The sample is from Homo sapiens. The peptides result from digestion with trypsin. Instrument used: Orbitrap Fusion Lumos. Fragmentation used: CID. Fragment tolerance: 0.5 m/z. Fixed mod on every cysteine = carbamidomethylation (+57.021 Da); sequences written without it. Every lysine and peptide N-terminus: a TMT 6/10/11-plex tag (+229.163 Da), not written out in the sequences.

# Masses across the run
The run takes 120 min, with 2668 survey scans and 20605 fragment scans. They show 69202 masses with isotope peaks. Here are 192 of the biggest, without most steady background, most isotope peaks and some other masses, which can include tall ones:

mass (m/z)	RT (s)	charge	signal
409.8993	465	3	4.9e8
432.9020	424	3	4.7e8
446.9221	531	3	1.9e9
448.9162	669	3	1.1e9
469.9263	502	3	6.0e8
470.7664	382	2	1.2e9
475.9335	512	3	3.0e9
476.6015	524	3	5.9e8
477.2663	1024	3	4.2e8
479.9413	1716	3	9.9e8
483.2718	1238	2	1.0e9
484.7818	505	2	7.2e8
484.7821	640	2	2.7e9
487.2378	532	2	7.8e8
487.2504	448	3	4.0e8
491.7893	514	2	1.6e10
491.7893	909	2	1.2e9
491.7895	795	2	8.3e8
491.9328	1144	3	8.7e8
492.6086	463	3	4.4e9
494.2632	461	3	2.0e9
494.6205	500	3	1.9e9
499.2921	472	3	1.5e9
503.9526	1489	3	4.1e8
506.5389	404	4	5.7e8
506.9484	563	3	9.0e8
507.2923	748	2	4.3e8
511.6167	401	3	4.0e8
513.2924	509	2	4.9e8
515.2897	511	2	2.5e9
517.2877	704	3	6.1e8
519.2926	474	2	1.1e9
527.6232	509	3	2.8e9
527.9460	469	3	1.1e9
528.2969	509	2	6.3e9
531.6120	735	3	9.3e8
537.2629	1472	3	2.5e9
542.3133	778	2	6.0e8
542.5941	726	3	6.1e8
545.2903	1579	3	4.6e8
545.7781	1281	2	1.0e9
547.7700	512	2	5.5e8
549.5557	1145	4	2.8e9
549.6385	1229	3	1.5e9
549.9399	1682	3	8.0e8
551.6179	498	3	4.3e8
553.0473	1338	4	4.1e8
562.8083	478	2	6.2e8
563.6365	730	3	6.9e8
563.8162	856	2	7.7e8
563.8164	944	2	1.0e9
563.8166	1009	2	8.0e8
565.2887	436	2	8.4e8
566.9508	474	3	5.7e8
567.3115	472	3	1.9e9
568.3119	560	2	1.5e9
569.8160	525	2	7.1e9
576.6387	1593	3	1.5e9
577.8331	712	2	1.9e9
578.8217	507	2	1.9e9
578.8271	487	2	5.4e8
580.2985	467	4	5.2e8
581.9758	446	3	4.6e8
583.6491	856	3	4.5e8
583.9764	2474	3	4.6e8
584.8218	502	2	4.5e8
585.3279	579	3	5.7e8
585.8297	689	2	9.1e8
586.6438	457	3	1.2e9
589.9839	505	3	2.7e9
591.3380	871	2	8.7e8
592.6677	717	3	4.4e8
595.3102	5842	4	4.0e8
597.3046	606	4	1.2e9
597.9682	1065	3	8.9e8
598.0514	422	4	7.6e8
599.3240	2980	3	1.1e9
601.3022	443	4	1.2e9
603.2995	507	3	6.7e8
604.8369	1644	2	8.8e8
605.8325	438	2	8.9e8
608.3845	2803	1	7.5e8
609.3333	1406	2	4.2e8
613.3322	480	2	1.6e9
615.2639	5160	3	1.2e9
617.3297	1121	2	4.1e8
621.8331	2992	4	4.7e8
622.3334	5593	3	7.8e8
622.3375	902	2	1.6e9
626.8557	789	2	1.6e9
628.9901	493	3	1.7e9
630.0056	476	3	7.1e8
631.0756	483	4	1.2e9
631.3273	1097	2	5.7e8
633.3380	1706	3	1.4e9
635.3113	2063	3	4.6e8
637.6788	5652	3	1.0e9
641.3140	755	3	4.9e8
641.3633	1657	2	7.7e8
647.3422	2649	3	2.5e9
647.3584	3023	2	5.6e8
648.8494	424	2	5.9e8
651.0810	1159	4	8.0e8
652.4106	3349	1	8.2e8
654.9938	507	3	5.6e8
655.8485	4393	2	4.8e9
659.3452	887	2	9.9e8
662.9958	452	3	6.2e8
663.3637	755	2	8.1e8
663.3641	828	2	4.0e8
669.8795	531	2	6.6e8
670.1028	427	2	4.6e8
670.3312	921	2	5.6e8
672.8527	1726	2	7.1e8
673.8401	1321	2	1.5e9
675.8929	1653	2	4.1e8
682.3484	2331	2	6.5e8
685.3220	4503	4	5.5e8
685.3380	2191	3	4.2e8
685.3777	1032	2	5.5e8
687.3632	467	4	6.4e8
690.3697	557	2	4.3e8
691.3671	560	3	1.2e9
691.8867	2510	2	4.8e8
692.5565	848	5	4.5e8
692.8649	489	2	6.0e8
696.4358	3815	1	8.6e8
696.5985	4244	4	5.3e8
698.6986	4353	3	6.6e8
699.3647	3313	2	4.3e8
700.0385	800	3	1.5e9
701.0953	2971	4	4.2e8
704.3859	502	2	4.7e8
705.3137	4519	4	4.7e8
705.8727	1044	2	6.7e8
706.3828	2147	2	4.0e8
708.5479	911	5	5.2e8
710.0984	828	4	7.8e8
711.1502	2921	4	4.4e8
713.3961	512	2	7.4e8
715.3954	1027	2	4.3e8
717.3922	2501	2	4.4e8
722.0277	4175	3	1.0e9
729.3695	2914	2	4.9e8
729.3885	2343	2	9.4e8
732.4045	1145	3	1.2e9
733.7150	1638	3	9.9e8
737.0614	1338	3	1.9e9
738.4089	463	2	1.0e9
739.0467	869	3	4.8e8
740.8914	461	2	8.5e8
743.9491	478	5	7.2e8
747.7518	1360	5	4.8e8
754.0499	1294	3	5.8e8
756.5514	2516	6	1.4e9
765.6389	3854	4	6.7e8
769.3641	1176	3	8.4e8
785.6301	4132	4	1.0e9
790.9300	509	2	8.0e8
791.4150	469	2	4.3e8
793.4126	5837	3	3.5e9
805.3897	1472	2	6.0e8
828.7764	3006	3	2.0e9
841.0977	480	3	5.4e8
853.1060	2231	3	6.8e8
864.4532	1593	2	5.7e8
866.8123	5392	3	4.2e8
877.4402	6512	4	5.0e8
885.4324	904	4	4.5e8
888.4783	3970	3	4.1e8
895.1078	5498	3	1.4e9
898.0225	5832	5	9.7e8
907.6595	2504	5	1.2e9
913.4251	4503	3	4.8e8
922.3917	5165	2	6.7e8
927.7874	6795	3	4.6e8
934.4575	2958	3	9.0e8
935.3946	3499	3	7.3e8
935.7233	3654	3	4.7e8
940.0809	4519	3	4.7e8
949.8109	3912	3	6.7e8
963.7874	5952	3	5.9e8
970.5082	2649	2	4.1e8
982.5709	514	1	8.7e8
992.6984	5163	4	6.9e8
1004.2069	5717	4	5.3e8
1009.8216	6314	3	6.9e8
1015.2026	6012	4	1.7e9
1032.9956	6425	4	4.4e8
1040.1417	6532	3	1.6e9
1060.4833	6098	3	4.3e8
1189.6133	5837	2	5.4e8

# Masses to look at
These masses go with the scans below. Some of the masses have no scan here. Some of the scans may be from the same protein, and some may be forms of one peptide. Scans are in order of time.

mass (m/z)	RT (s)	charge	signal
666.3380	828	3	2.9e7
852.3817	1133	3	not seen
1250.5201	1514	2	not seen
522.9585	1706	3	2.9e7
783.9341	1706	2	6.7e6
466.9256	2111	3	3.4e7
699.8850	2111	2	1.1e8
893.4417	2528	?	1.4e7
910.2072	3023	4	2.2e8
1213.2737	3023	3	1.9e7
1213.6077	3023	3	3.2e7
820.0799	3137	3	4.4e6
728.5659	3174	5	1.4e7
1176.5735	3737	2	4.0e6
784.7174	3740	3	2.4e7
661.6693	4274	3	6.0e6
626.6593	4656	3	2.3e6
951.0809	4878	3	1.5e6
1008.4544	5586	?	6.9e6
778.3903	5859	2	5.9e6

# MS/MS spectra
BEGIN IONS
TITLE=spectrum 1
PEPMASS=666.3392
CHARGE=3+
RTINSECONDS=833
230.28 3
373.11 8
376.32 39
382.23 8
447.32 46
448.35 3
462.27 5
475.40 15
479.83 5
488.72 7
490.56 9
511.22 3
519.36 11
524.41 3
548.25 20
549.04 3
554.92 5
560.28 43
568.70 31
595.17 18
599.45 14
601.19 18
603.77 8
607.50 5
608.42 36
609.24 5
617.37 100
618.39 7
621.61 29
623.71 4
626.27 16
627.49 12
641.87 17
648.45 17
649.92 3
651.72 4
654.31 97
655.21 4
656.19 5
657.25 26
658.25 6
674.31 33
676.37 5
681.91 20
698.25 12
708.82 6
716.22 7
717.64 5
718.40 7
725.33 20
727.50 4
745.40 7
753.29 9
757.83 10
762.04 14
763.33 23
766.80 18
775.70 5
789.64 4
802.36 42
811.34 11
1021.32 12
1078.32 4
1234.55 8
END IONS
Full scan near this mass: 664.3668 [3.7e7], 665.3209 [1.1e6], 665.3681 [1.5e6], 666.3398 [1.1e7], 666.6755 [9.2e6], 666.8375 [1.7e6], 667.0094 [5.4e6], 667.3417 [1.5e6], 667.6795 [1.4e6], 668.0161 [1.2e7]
Matched peaks: 617.37 y4-H2O or b12 2+, 447.32 y2, 802.36 b16-H2O 2+, 376.32 y1, 568.70 b11 2+ or b12-H3PO4 2+, 763.33 y5, 548.25 y3, 725.33 b14 2+, 681.91 b13 2+, 766.80 b15-H2O 2+, 475.40 b3, 762.04 y14 2+, 698.25 b6-H3PO4, 1021.32 b9, 811.34 b16 2+, 519.36 b11-H3PO4 2+, 490.56 b10-H3PO4 2+, 1234.55 b12, 382.23 y5 2+, 488.72 y8 2+, 745.40 y5-H2O, 462.27 b9-H3PO4 2+, 479.83 y8-H2O 2+, 1078.32 b10, 448.35 y2 13C, 511.22 b9 2+, 524.41 y9 2+
Proposed peptide: TGSPGS[Phospho]PGAGGVQSTAK (likely, 70%) or TGS[Phospho]PGSPGAGGVQSTAK (unlikely, 25%)

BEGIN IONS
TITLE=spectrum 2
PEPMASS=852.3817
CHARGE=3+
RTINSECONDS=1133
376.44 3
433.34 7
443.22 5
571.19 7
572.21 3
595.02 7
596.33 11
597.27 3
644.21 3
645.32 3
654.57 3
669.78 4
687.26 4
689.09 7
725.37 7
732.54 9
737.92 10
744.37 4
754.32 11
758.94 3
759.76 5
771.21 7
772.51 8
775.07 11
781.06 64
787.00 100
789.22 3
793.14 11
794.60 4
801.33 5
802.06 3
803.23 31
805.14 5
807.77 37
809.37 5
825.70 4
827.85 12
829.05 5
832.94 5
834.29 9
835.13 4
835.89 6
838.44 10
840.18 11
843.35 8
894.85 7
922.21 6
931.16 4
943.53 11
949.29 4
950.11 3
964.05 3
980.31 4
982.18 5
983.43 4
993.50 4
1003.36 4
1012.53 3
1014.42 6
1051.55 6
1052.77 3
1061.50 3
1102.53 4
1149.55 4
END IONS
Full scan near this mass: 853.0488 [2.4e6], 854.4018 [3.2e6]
Matched peaks: 787.00 b12 2+, 781.06 y11 2+, 596.33 y3, 943.53 y14 2+, 737.92 y10 2+ or b12-H3PO4 2+, 732.54 y11-H3PO4 2+, 571.19 b4-H3PO4, 433.34 y2, 725.37 y4, 1051.55 y7-H3PO4, 443.22 b3-H3PO4, 931.16 b15-H3PO4 2+, 993.50 b7, 1149.55 y7, 687.26 y9 2+, 1012.53 b16-H3PO4 2+, 654.57 b11-H3PO4 2+, 597.27 y3 13C, 1061.50 b16 2+, 572.21 b4-H3PO4 13C
Proposed peptide: GSS[Phospho]QPNLSTSHS[Phospho]EQEYGK at M+1 (possible, 45%) or GS[Phospho]SQPNLSTSHS[Phospho]EQEYGK at M+1 (possible, 40%)

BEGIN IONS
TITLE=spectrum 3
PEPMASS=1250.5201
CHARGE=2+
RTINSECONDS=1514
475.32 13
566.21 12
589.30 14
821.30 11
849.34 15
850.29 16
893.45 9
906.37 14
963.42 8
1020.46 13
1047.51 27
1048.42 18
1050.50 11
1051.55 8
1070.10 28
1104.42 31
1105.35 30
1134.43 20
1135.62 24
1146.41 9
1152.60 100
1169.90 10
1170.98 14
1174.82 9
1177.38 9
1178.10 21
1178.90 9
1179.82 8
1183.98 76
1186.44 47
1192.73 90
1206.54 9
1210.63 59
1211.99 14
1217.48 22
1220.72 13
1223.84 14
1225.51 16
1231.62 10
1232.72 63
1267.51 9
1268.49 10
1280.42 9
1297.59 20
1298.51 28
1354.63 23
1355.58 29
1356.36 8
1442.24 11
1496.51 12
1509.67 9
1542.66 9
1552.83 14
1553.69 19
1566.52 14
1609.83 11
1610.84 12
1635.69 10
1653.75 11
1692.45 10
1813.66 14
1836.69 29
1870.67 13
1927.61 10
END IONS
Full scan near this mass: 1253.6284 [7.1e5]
Matched peaks: none made
Proposed peptide: unknown

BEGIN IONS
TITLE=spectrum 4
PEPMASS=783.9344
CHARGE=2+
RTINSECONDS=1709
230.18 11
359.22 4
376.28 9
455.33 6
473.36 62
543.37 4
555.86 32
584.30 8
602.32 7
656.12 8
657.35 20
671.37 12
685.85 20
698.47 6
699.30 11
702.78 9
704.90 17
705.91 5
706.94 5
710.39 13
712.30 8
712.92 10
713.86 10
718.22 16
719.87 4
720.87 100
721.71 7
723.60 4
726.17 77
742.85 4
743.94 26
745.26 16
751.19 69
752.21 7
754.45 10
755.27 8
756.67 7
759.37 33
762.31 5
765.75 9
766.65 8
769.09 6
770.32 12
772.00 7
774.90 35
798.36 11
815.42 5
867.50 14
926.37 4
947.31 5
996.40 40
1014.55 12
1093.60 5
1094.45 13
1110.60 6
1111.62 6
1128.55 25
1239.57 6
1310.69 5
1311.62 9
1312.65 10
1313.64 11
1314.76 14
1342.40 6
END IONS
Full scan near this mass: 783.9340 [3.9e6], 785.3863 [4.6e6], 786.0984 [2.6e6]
Matched peaks: 473.36 y2, 996.40 b7-H3PO4, 774.90 precursor-H2O 2+, 555.86 y8-H3PO4 2+, 867.50 b6-H3PO4, 1094.45 b7, 671.37 y4-H3PO4, 770.32 y5-H3PO4, 798.36 b5, 699.30 b4, 376.28 y1, 584.30 y3-H2O, 602.32 y3, 769.09 y4, 455.33 y2-H2O, 1110.60 y8-H3PO4, 947.31 b6-H2O, 1093.60 b8-H3PO4, 543.37 b3, 926.37 y6-H3PO4
Proposed peptide: EALRVS[Phospho]EPK (confident, 99%)

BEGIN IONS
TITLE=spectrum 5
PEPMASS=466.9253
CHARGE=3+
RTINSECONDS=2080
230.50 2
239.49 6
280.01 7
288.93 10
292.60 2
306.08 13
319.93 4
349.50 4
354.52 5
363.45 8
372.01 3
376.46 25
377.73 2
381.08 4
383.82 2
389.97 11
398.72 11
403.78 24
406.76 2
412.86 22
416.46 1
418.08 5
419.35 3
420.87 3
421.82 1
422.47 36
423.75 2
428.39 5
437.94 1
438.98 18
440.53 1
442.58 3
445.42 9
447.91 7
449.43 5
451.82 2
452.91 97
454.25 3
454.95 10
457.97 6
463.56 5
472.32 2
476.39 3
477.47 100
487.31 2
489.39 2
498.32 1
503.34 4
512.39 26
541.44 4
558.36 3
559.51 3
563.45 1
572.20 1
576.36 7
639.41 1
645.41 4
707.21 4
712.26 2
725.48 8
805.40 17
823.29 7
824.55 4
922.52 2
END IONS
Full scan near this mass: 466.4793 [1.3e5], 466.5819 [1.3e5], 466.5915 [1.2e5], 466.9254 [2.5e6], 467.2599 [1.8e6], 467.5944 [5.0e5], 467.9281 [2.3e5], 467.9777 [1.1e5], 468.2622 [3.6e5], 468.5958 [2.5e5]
Matched peaks: 477.47 y2, 452.91 b6-H2O 2+, 376.46 y1, 805.40 b5-H2O, 288.93 y3 2+, 725.48 b5-H3PO4, 363.45 b5-H3PO4 2+, 576.36 y3, 823.29 b5, 463.56 b7-H3PO4 2+, 541.44 b3-H3PO4, 381.08 y5 2+, 319.93 b4-H3PO4 2+, 824.55 b6-H3PO4, 558.36 y3-H2O, 454.25 b2-H2O
Proposed peptide: EIS[Phospho]PSVTK (probable, 90%)

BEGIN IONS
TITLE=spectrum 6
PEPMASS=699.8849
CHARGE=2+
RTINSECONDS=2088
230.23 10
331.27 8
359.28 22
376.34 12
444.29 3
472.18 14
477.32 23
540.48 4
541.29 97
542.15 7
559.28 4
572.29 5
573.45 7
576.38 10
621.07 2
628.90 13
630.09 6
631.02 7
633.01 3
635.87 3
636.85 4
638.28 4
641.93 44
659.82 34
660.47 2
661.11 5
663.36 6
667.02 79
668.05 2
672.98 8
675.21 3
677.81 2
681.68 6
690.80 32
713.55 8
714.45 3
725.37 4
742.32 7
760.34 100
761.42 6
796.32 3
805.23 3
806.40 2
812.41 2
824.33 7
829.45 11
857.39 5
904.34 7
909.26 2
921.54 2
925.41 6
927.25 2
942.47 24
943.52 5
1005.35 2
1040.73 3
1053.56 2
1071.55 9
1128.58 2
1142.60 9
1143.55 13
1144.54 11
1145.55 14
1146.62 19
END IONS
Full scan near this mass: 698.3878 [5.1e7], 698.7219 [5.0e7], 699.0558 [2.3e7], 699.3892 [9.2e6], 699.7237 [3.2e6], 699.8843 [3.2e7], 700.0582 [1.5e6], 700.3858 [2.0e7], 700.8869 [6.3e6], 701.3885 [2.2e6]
Same neutral mass as scan 5, at another charge and at about the same time. The peaks in common include scan 5's y1, y2 and y3.
Matched peaks: 760.34 y5, 541.29 b3-H3PO4, 690.80 precursor-H2O 2+, 942.47 y7-H3PO4, 477.32 y2, 359.28 b1, 472.18 b2, 376.34 y1, 829.45 y6-H3PO4, 576.38 y3, 331.27 a1, 542.15 b3-H3PO4 13C, 824.33 b6-H3PO4, 904.34 b6-H2O, 761.42 y5 13C, 663.36 y4, 925.41 b7-H3PO4, 943.52 y7-H3PO4 13C, 725.37 b5-H3PO4, 638.28 b4-H3PO4, 559.28 y3-NH3, 444.29 a2, 805.23 b5-H2O, 1005.35 b7-H2O
Proposed peptide: EIS[Phospho]PSVTK (confident, 98%)

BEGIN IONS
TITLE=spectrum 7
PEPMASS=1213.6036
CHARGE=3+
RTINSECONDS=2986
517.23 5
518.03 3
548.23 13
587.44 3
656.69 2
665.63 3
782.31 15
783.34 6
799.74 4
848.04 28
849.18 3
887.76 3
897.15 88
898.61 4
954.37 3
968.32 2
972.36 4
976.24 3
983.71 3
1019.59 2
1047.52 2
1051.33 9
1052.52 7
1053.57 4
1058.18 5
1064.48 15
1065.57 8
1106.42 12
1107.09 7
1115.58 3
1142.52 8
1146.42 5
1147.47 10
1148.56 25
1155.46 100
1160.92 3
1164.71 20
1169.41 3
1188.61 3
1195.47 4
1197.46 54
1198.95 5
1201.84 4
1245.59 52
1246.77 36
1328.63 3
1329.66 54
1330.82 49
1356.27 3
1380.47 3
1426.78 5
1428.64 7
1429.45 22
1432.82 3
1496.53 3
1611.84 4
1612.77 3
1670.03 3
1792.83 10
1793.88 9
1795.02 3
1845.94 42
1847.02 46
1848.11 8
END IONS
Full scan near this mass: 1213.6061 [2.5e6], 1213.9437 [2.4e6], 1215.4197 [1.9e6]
Matched peaks: 1155.46 y21 2+, 897.15 y16 2+, 1329.66 b10, 1197.46 b20 2+, 1245.59 y11, 1330.82 b10 13C, 1246.77 y11 13C, 848.04 y16-H3PO4 2+, 1148.56 y10, 1429.45 y26 2+, 782.31 b5, 1147.47 y11-H3PO4, 1792.83 y16, 1793.88 y16 13C, 1051.33 y9, 1052.52 y9 13C, 783.34 b5 13C, 1058.18 y20-H3PO4 2+, 1426.78 b11, 954.37 y8, 1188.61 b20-H2O 2+, 1670.03 y30 2+
Proposed peptide: APQQQPPPQQPPPPQ[Deamidated]PPPQQPPPPPS[Phospho]YSPAR (unlikely, 30%) or APQQQPPPQQPPPPQPPPQQPPPPPSYS[Phospho]PAR at M+1 (unlikely, 25%) or APQQQPPPQQPPPPQPPPQ[Deamidated]QPPPPPS[Phospho]YSPAR (unlikely, 15%) or APQQQPPPQQPPPPQPPPQQ[Deamidated]PPPPPS[Phospho]YSPAR (unlikely, 10%)

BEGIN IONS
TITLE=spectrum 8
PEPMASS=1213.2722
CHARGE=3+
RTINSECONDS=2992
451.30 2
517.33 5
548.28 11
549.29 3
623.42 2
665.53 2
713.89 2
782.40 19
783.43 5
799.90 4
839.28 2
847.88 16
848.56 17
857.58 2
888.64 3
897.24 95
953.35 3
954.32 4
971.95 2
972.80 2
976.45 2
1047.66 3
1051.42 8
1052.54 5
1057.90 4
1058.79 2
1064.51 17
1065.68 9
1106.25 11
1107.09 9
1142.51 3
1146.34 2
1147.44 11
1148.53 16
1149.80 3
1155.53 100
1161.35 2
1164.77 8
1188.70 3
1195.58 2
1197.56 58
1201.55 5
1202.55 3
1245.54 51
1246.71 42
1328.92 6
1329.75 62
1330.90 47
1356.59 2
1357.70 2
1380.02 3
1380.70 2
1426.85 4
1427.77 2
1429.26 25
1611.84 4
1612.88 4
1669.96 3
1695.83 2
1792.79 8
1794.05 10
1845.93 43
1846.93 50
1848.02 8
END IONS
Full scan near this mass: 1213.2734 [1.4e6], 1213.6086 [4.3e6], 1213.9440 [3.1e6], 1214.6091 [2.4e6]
Matched peaks: 1155.53 y21 2+, 897.24 y16 2+, 1329.75 b10, 1197.56 b20 2+, 1245.54 y11, 1846.93 b15 13C, 1330.90 b10 13C, 1845.93 b15, 1246.71 y11 13C, 782.40 b5, 848.56 y15 2+, 847.88 y16-H3PO4 2+, 1148.53 y10, 1147.44 y11-H3PO4, 1106.25 y21-H3PO4 2+ or y20 2+, 1051.42 y9, 1792.79 y16, 783.43 b5 13C, 1052.54 y9 13C, 1201.55 b9, 1611.84 y29-H2O 2+, 1426.85 b11, 954.32 y8, 953.35 y9-H3PO4, 1202.55 b9 13C, 1695.83 y15, 623.42 y11 2+, 971.95 b16 2+, 1356.59 y12-NH3, 1427.77 b11 13C, 976.45 b7
Proposed peptide: APQQQPPPQQPPPPQPPPQQPPPPPSYS[Phospho]PAR (likely, 80%) or APQQQPPPQQPPPPQPPPQQPPPPPS[Phospho]YSPAR (unlikely, 15%)

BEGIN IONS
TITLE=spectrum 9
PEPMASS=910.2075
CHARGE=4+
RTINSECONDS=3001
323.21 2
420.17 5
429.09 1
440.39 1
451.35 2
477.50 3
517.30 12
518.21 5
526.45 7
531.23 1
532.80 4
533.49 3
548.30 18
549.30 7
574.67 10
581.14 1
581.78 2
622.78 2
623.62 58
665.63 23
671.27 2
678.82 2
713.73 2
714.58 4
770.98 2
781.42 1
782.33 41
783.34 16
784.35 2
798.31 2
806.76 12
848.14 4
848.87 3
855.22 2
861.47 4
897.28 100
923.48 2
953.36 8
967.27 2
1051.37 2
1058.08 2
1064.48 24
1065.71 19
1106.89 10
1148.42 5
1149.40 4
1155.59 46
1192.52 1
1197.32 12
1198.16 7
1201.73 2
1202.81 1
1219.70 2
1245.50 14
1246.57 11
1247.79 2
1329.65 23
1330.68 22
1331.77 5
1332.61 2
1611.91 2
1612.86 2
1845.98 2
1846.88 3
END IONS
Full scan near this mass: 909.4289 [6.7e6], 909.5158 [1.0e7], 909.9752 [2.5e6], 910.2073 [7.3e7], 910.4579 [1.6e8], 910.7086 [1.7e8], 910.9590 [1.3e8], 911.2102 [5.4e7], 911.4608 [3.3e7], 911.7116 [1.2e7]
Matched peaks: 897.28 y16 2+, 623.62 y11 2+, 782.33 b5, 665.63 b10 2+, 1329.65 b10, 1330.68 b10 13C, 783.34 b5 13C, 1245.50 y11, 517.30 y9-H2O 2+, 1197.32 b20 2+, 1246.57 y11 13C, 1106.89 y20 2+, 574.67 y10 2+, 953.36 y9-H3PO4, 1148.42 y10, 1149.40 y10 13C, 861.47 b6-H2O, 1846.88 b15 13C, 848.87 y15 2+, 1201.73 b9, 1845.98 b15, 1611.91 y29-H2O 2+, 1051.37 y9, 1202.81 b9 13C
Proposed peptide: APQQQPPPQQPPPPQPPPQQPPPPPSYS[Phospho]PAR (likely, 80%) or APQQQPPPQQPPPPQPPPQQPPPPPS[Phospho]YSPAR (unlikely, 10%)

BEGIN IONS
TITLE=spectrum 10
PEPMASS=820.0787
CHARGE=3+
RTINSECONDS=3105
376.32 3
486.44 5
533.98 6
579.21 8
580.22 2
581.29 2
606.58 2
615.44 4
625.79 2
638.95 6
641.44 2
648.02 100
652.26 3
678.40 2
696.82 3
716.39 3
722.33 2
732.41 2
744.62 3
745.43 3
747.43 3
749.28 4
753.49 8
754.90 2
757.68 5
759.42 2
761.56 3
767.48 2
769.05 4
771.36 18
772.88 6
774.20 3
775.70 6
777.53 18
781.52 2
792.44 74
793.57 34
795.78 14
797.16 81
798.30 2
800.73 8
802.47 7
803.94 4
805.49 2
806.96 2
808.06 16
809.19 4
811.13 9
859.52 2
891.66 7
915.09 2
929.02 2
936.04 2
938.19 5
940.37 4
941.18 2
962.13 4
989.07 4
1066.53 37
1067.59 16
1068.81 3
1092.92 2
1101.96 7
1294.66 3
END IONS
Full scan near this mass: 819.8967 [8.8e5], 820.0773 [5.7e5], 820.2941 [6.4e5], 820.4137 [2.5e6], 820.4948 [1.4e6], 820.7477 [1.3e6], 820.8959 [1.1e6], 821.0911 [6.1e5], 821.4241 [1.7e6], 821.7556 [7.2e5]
Matched peaks: 648.02 b8-H3PO4 2+, 1066.53 y9, 1067.59 y9 13C, 579.21 b3, 891.66 y14-H3PO4 2+, 533.98 y9 2+, 938.19 b13-H3PO4 2+, 486.44 y4, 749.28 b5-H2O, 940.37 y14 2+, 1294.66 b8-H3PO4, 580.22 b3 13C, 767.48 b5
Proposed peptide: FSDSTSKT[Phospho]PPQEELPTR (probable, 85%) or FSDSTS[Phospho]KTPPQEELPTR (unlikely, 10%)

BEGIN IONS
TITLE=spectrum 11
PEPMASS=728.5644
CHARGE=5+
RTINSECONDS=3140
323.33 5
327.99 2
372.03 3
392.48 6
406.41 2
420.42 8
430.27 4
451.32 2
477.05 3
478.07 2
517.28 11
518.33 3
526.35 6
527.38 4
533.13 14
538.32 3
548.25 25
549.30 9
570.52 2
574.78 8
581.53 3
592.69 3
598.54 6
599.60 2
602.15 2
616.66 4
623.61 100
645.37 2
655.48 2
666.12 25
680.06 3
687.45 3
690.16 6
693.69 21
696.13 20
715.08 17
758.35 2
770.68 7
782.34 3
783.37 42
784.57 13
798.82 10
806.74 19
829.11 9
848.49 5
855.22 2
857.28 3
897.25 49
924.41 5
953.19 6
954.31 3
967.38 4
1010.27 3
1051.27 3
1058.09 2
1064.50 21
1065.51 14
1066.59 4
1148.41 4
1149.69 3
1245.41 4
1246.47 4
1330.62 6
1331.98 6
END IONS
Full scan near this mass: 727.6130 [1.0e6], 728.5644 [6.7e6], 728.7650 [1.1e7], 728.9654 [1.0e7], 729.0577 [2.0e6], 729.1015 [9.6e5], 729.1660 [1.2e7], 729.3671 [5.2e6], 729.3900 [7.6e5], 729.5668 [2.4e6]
Matched peaks: 623.61 y11 2+, 897.25 y16 2+, 783.37 b5, 666.12 b10 2+, 784.57 b5 13C, 574.78 y10 2+, 1330.62 b10, 848.49 y15 2+, 1148.41 y10, 430.27 y4, 857.28 y7, 655.48 b4, 1058.09 y19 2+
Proposed peptide: APQ[Deamidated]QQPPPQQPPPPQPPPQQPPPPPSY[Phospho]SPAR (likely, 65%) or APQQ[Deamidated]QPPPQQPPPPQPPPQQPPPPPSY[Phospho]SPAR (unlikely, 15%) or APQQQ[Deamidated]PPPQQPPPPQPPPQQPPPPPSY[Phospho]SPAR (unlikely, 5%)

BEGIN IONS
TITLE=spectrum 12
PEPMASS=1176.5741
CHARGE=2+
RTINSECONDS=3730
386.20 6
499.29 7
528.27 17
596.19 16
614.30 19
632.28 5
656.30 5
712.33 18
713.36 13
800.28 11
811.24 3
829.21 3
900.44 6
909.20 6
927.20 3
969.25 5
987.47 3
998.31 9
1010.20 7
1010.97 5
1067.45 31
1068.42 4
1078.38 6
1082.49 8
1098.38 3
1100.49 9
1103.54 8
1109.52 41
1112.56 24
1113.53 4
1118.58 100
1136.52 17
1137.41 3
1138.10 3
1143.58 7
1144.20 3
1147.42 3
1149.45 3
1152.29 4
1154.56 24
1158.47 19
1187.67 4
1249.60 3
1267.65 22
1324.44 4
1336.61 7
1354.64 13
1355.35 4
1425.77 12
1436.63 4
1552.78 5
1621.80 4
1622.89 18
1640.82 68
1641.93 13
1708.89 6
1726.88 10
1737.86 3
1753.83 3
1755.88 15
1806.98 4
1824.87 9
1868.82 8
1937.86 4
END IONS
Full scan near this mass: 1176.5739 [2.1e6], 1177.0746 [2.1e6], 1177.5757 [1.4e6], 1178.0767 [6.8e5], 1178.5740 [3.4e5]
Matched peaks: 1640.82 y19, 1067.45 y13, 1154.56 y14, 1267.65 y15, 614.30 b4-H3PO4, 712.33 b4, 1622.89 y19-H2O, 1136.52 y14-H2O, 528.27 y6, 1755.88 y20, 1641.93 y19 13C, 1354.64 y16, 713.36 y9, 1425.77 y17, 800.28 y10, 1726.88 b17-H3PO4, 1100.49 b9-H3PO4, 998.31 b7, 1824.87 b17, 1868.82 y21, 1336.61 y16-H2O, 499.29 b3-H3PO4, 900.44 b7-H3PO4, 386.20 b2-H3PO4, 656.30 y8, 1552.78 b13, 1187.67 b10-H3PO4, 1621.80 b14-H2O, 1937.86 y22-H3PO4, 1324.44 b11-H2O, 1753.83 b16, 1737.86 y20-H2O, 987.47 b8-H3PO4, 1249.60 y15-H2O, 1137.41 y14-H2O 13C
Proposed peptide: SS[Phospho]IDSQASLSGPLSGGAPGAGAR (likely, 75%) or S[Phospho]SIDSQASLSGPLSGGAPGAGAR (unlikely, 25%)

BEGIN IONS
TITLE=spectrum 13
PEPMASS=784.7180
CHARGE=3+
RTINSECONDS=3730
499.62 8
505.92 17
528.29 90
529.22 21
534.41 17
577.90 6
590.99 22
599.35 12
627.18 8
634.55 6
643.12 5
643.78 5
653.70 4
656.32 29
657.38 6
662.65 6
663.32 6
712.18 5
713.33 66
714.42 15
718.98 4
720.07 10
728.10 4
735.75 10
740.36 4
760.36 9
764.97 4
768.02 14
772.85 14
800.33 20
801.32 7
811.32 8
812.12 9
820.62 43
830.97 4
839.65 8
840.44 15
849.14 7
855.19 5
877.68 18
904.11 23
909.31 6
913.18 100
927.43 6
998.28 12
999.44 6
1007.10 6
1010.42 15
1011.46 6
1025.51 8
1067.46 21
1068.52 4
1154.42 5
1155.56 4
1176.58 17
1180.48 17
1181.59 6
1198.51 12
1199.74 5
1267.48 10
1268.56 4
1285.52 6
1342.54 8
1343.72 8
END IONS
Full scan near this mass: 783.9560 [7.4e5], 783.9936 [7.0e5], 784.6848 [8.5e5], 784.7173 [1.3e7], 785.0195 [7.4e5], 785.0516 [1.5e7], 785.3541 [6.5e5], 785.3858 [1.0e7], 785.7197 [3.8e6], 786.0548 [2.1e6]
Matched peaks: 913.18 b17 2+, 528.29 y6, 713.33 y9, 820.62 b14 2+ or y19 2+, 656.32 y8, 904.11 b17-H2O 2+, 529.22 y6 13C, 1067.46 y13, 800.33 y10, 877.68 b16 2+, 505.92 y12 2+, 534.41 y13 2+, 1180.48 b9-H2O, 714.42 y9 13C, 1010.42 y12, 768.02 b13-H2O 2+, 998.28 b7, 599.35 y7, 1198.51 b9, 1267.48 b10-H2O or y15, 1342.54 b11, 499.62 b7 2+, 1343.72 b11 13C, 811.32 b14-H2O 2+, 1025.51 b20 2+, 801.32 y10 13C, 1011.46 y12 13C, 1285.52 b10, 577.90 y14 2+, 657.38 y8 13C, 1181.59 b9-H2O 13C, 927.43 b6, 999.44 b7 13C, 909.31 b6-H2O, 1154.42 y14, 712.18 b4, 1068.52 y13 13C, 1155.56 y14 13C
Proposed peptide: SS[Phospho]IDSQASLSGPLSGGAPGAGAR (possible, 55%) or SSIDS[Phospho]QASLSGPLSGGAPGAGAR (unlikely, 25%) or S[Phospho]SIDSQASLSGPLSGGAPGAGAR (unlikely, 20%)

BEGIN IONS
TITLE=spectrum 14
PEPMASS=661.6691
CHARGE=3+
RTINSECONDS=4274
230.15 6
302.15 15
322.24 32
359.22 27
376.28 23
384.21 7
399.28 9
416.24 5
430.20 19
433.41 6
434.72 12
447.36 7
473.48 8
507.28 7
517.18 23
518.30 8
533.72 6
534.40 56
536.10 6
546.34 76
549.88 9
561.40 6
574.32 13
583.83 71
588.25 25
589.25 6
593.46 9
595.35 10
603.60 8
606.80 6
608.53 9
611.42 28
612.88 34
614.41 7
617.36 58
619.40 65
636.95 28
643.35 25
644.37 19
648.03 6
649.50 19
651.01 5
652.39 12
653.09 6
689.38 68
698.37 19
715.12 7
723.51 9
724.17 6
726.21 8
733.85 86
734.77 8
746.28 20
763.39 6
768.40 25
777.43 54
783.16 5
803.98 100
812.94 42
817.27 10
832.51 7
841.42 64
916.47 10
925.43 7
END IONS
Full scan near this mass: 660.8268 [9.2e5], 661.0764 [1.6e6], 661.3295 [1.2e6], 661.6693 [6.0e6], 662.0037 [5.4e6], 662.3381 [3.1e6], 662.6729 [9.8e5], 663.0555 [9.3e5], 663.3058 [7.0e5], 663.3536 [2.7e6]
Matched peaks: 803.98 b17-H2O 2+, 733.85 b15 2+, 583.83 b11 2+, 689.38 b14-H2O 2+, 619.40 b12 2+, 841.42 b18 2+, 534.40 b10 2+, 777.43 b16 2+, 812.94 b17 2+, 359.22 y4, 768.40 b16-H2O 2+, 588.25 y7, 517.18 y6, 746.28 y9, 430.20 y5, 698.37 b14 2+ or a6, 302.15 y3, 916.47 y11, 817.27 y10, 518.30 y6 13C, 832.51 b18-H2O 2+, 925.43 b20 2+, 589.25 y7 13C
Proposed peptide: GGPEGVAAQAVASAASAGPAD (probable, 90%)

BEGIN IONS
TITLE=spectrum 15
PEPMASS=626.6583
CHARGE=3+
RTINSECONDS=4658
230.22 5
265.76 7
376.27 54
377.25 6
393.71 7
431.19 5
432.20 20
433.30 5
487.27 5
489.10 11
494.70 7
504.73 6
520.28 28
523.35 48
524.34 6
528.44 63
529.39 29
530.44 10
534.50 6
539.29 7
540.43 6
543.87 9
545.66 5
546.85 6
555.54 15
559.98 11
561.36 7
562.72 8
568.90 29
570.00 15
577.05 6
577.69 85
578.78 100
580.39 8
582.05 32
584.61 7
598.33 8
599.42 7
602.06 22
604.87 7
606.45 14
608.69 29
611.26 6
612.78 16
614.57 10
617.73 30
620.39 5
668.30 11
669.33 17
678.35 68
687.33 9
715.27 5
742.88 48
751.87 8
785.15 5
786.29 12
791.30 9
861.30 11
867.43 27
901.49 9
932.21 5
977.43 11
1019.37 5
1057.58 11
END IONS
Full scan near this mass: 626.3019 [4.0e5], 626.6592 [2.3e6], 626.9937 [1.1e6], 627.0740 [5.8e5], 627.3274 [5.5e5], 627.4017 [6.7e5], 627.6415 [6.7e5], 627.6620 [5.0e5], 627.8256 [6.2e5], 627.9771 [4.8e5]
Matched peaks: 678.35 b10 2+, 376.27 y1, 523.35 y2, 742.88 b11-H2O 2+, 432.20 a2, 669.33 b4-H2O or b10-H2O 2+, 606.45 y3-H2O, 786.29 b5, 1057.58 b8-H3PO4, 489.10 y6 2+, 977.43 y6, 687.33 b4, 901.49 b6, 751.87 b11 2+, 494.70 b7 2+, 546.85 y7 2+, 524.34 y2 13C, 377.25 y1 13C
Proposed peptide: TENLVDSS[Phospho]VTFK (likely, 70%) or TENLVDS[Phospho]SVTFK (unlikely, 30%)

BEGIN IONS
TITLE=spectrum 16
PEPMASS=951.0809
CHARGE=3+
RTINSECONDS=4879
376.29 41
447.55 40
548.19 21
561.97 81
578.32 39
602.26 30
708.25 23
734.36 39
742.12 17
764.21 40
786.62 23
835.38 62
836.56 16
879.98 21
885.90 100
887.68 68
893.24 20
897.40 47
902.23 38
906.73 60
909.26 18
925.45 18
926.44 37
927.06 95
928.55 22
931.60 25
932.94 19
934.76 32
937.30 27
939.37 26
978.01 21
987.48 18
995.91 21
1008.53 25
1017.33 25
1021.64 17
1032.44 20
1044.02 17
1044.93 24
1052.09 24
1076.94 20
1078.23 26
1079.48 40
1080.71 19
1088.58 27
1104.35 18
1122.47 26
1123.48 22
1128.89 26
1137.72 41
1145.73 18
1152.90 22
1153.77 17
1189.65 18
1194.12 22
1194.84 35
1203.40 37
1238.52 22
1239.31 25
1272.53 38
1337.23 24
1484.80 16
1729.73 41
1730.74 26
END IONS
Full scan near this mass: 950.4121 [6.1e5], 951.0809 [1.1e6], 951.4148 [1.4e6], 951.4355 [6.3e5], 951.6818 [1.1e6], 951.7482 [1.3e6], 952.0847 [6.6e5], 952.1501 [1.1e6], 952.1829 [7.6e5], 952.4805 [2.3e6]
Matched peaks: 887.68 b14 2+, 835.38 y6, 906.73 b15-H2O 2+, 1137.72 b19 2+, 376.29 y1, 578.32 y3, 1272.53 b10-H3PO4, 1203.40 b20 2+, 602.26 b3, 1088.58 b19-H3PO4 2+, 1017.33 b7, 1194.12 b20-H2O 2+, 995.91 b17-H3PO4 2+, 1189.65 b21-H3PO4 2+, 1104.35 b8, 1021.64 y7, 836.56 y6 13C
Proposed peptide: ENENDGESS[Phospho]VGTNMGWADAMAK (possible, 45%) or ENENDGESSVGT[Phospho]NMGWADAMAK (unlikely, 35%) or ENENDGES[Phospho]SVGTNMGWADAMAK (unlikely, 15%)

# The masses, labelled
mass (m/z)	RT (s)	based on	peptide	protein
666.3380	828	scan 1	TGSPGS[Phospho]PGAGGVQSTAK (site uncertain)	DYNC1LI2
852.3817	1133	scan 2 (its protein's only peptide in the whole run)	GSS[Phospho]QPNLSTSHS[Phospho]EQEYGK at M+1 (site uncertain)	EPN2 (or a close relative) (rests on one peptide)
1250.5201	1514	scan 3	no label	-
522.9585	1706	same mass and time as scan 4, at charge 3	EALRVS[Phospho]EPK	SMARCA5 (or a close relative)
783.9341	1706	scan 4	EALRVS[Phospho]EPK	SMARCA5 (or a close relative)
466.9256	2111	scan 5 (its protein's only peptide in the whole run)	EIS[Phospho]PSVTK	RYBP (rests on one peptide)
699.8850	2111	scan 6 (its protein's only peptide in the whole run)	EIS[Phospho]PSVTK	RYBP (rests on one peptide)
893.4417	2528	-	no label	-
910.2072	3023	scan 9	APQQQPPPQQPPPPQPPPQQPPPPPSYS[Phospho]PAR (site uncertain)	HNRNPUL1
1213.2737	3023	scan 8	APQQQPPPQQPPPPQPPPQQPPPPPSYS[Phospho]PAR (site uncertain)	HNRNPUL1
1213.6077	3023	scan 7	APQQQPPPQQPPPPQ[Deamidated]PPPQQPPPPPS[Phospho]YSPAR (only a guess)	HNRNPUL1, if the peptide is right
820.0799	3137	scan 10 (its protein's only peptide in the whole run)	FSDSTSKT[Phospho]PPQEELPTR (site uncertain)	RBBP8 (rests on one peptide)
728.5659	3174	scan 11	APQ[Deamidated]QQPPPQQPPPPQPPPQQPPPPPSY[Phospho]SPAR (uncertain)	HNRNPUL1
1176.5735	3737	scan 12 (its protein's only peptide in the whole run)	SS[Phospho]IDSQASLSGPLSGGAPGAGAR (site uncertain)	CCDC85C (rests on one peptide)
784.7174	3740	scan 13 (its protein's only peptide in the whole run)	SS[Phospho]IDSQASLSGPLSGGAPGAGAR (site uncertain)	CCDC85C (rests on one peptide)
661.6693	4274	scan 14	GGPEGVAAQAVASAASAGPAD	SMARCA5
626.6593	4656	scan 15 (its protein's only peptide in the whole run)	TENLVDSS[Phospho]VTFK (site uncertain)	VAMP7 (rests on one peptide)
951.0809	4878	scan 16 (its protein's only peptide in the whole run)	ENENDGESS[Phospho]VGTNMGWADAMAK (site uncertain)	RRP15 (rests on one peptide)
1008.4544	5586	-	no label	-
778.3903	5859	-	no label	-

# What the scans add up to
- Scans 4 and 14: 2 peptides of SWI/SNF-related matrix-associated actin-dependent regulator of chromatin subfamily A member 5 (SMARCA5, O60264). These scans cover residues 35-55 and 750-758 of its 1052 residues. 1 of the peptides could also come from a close relative.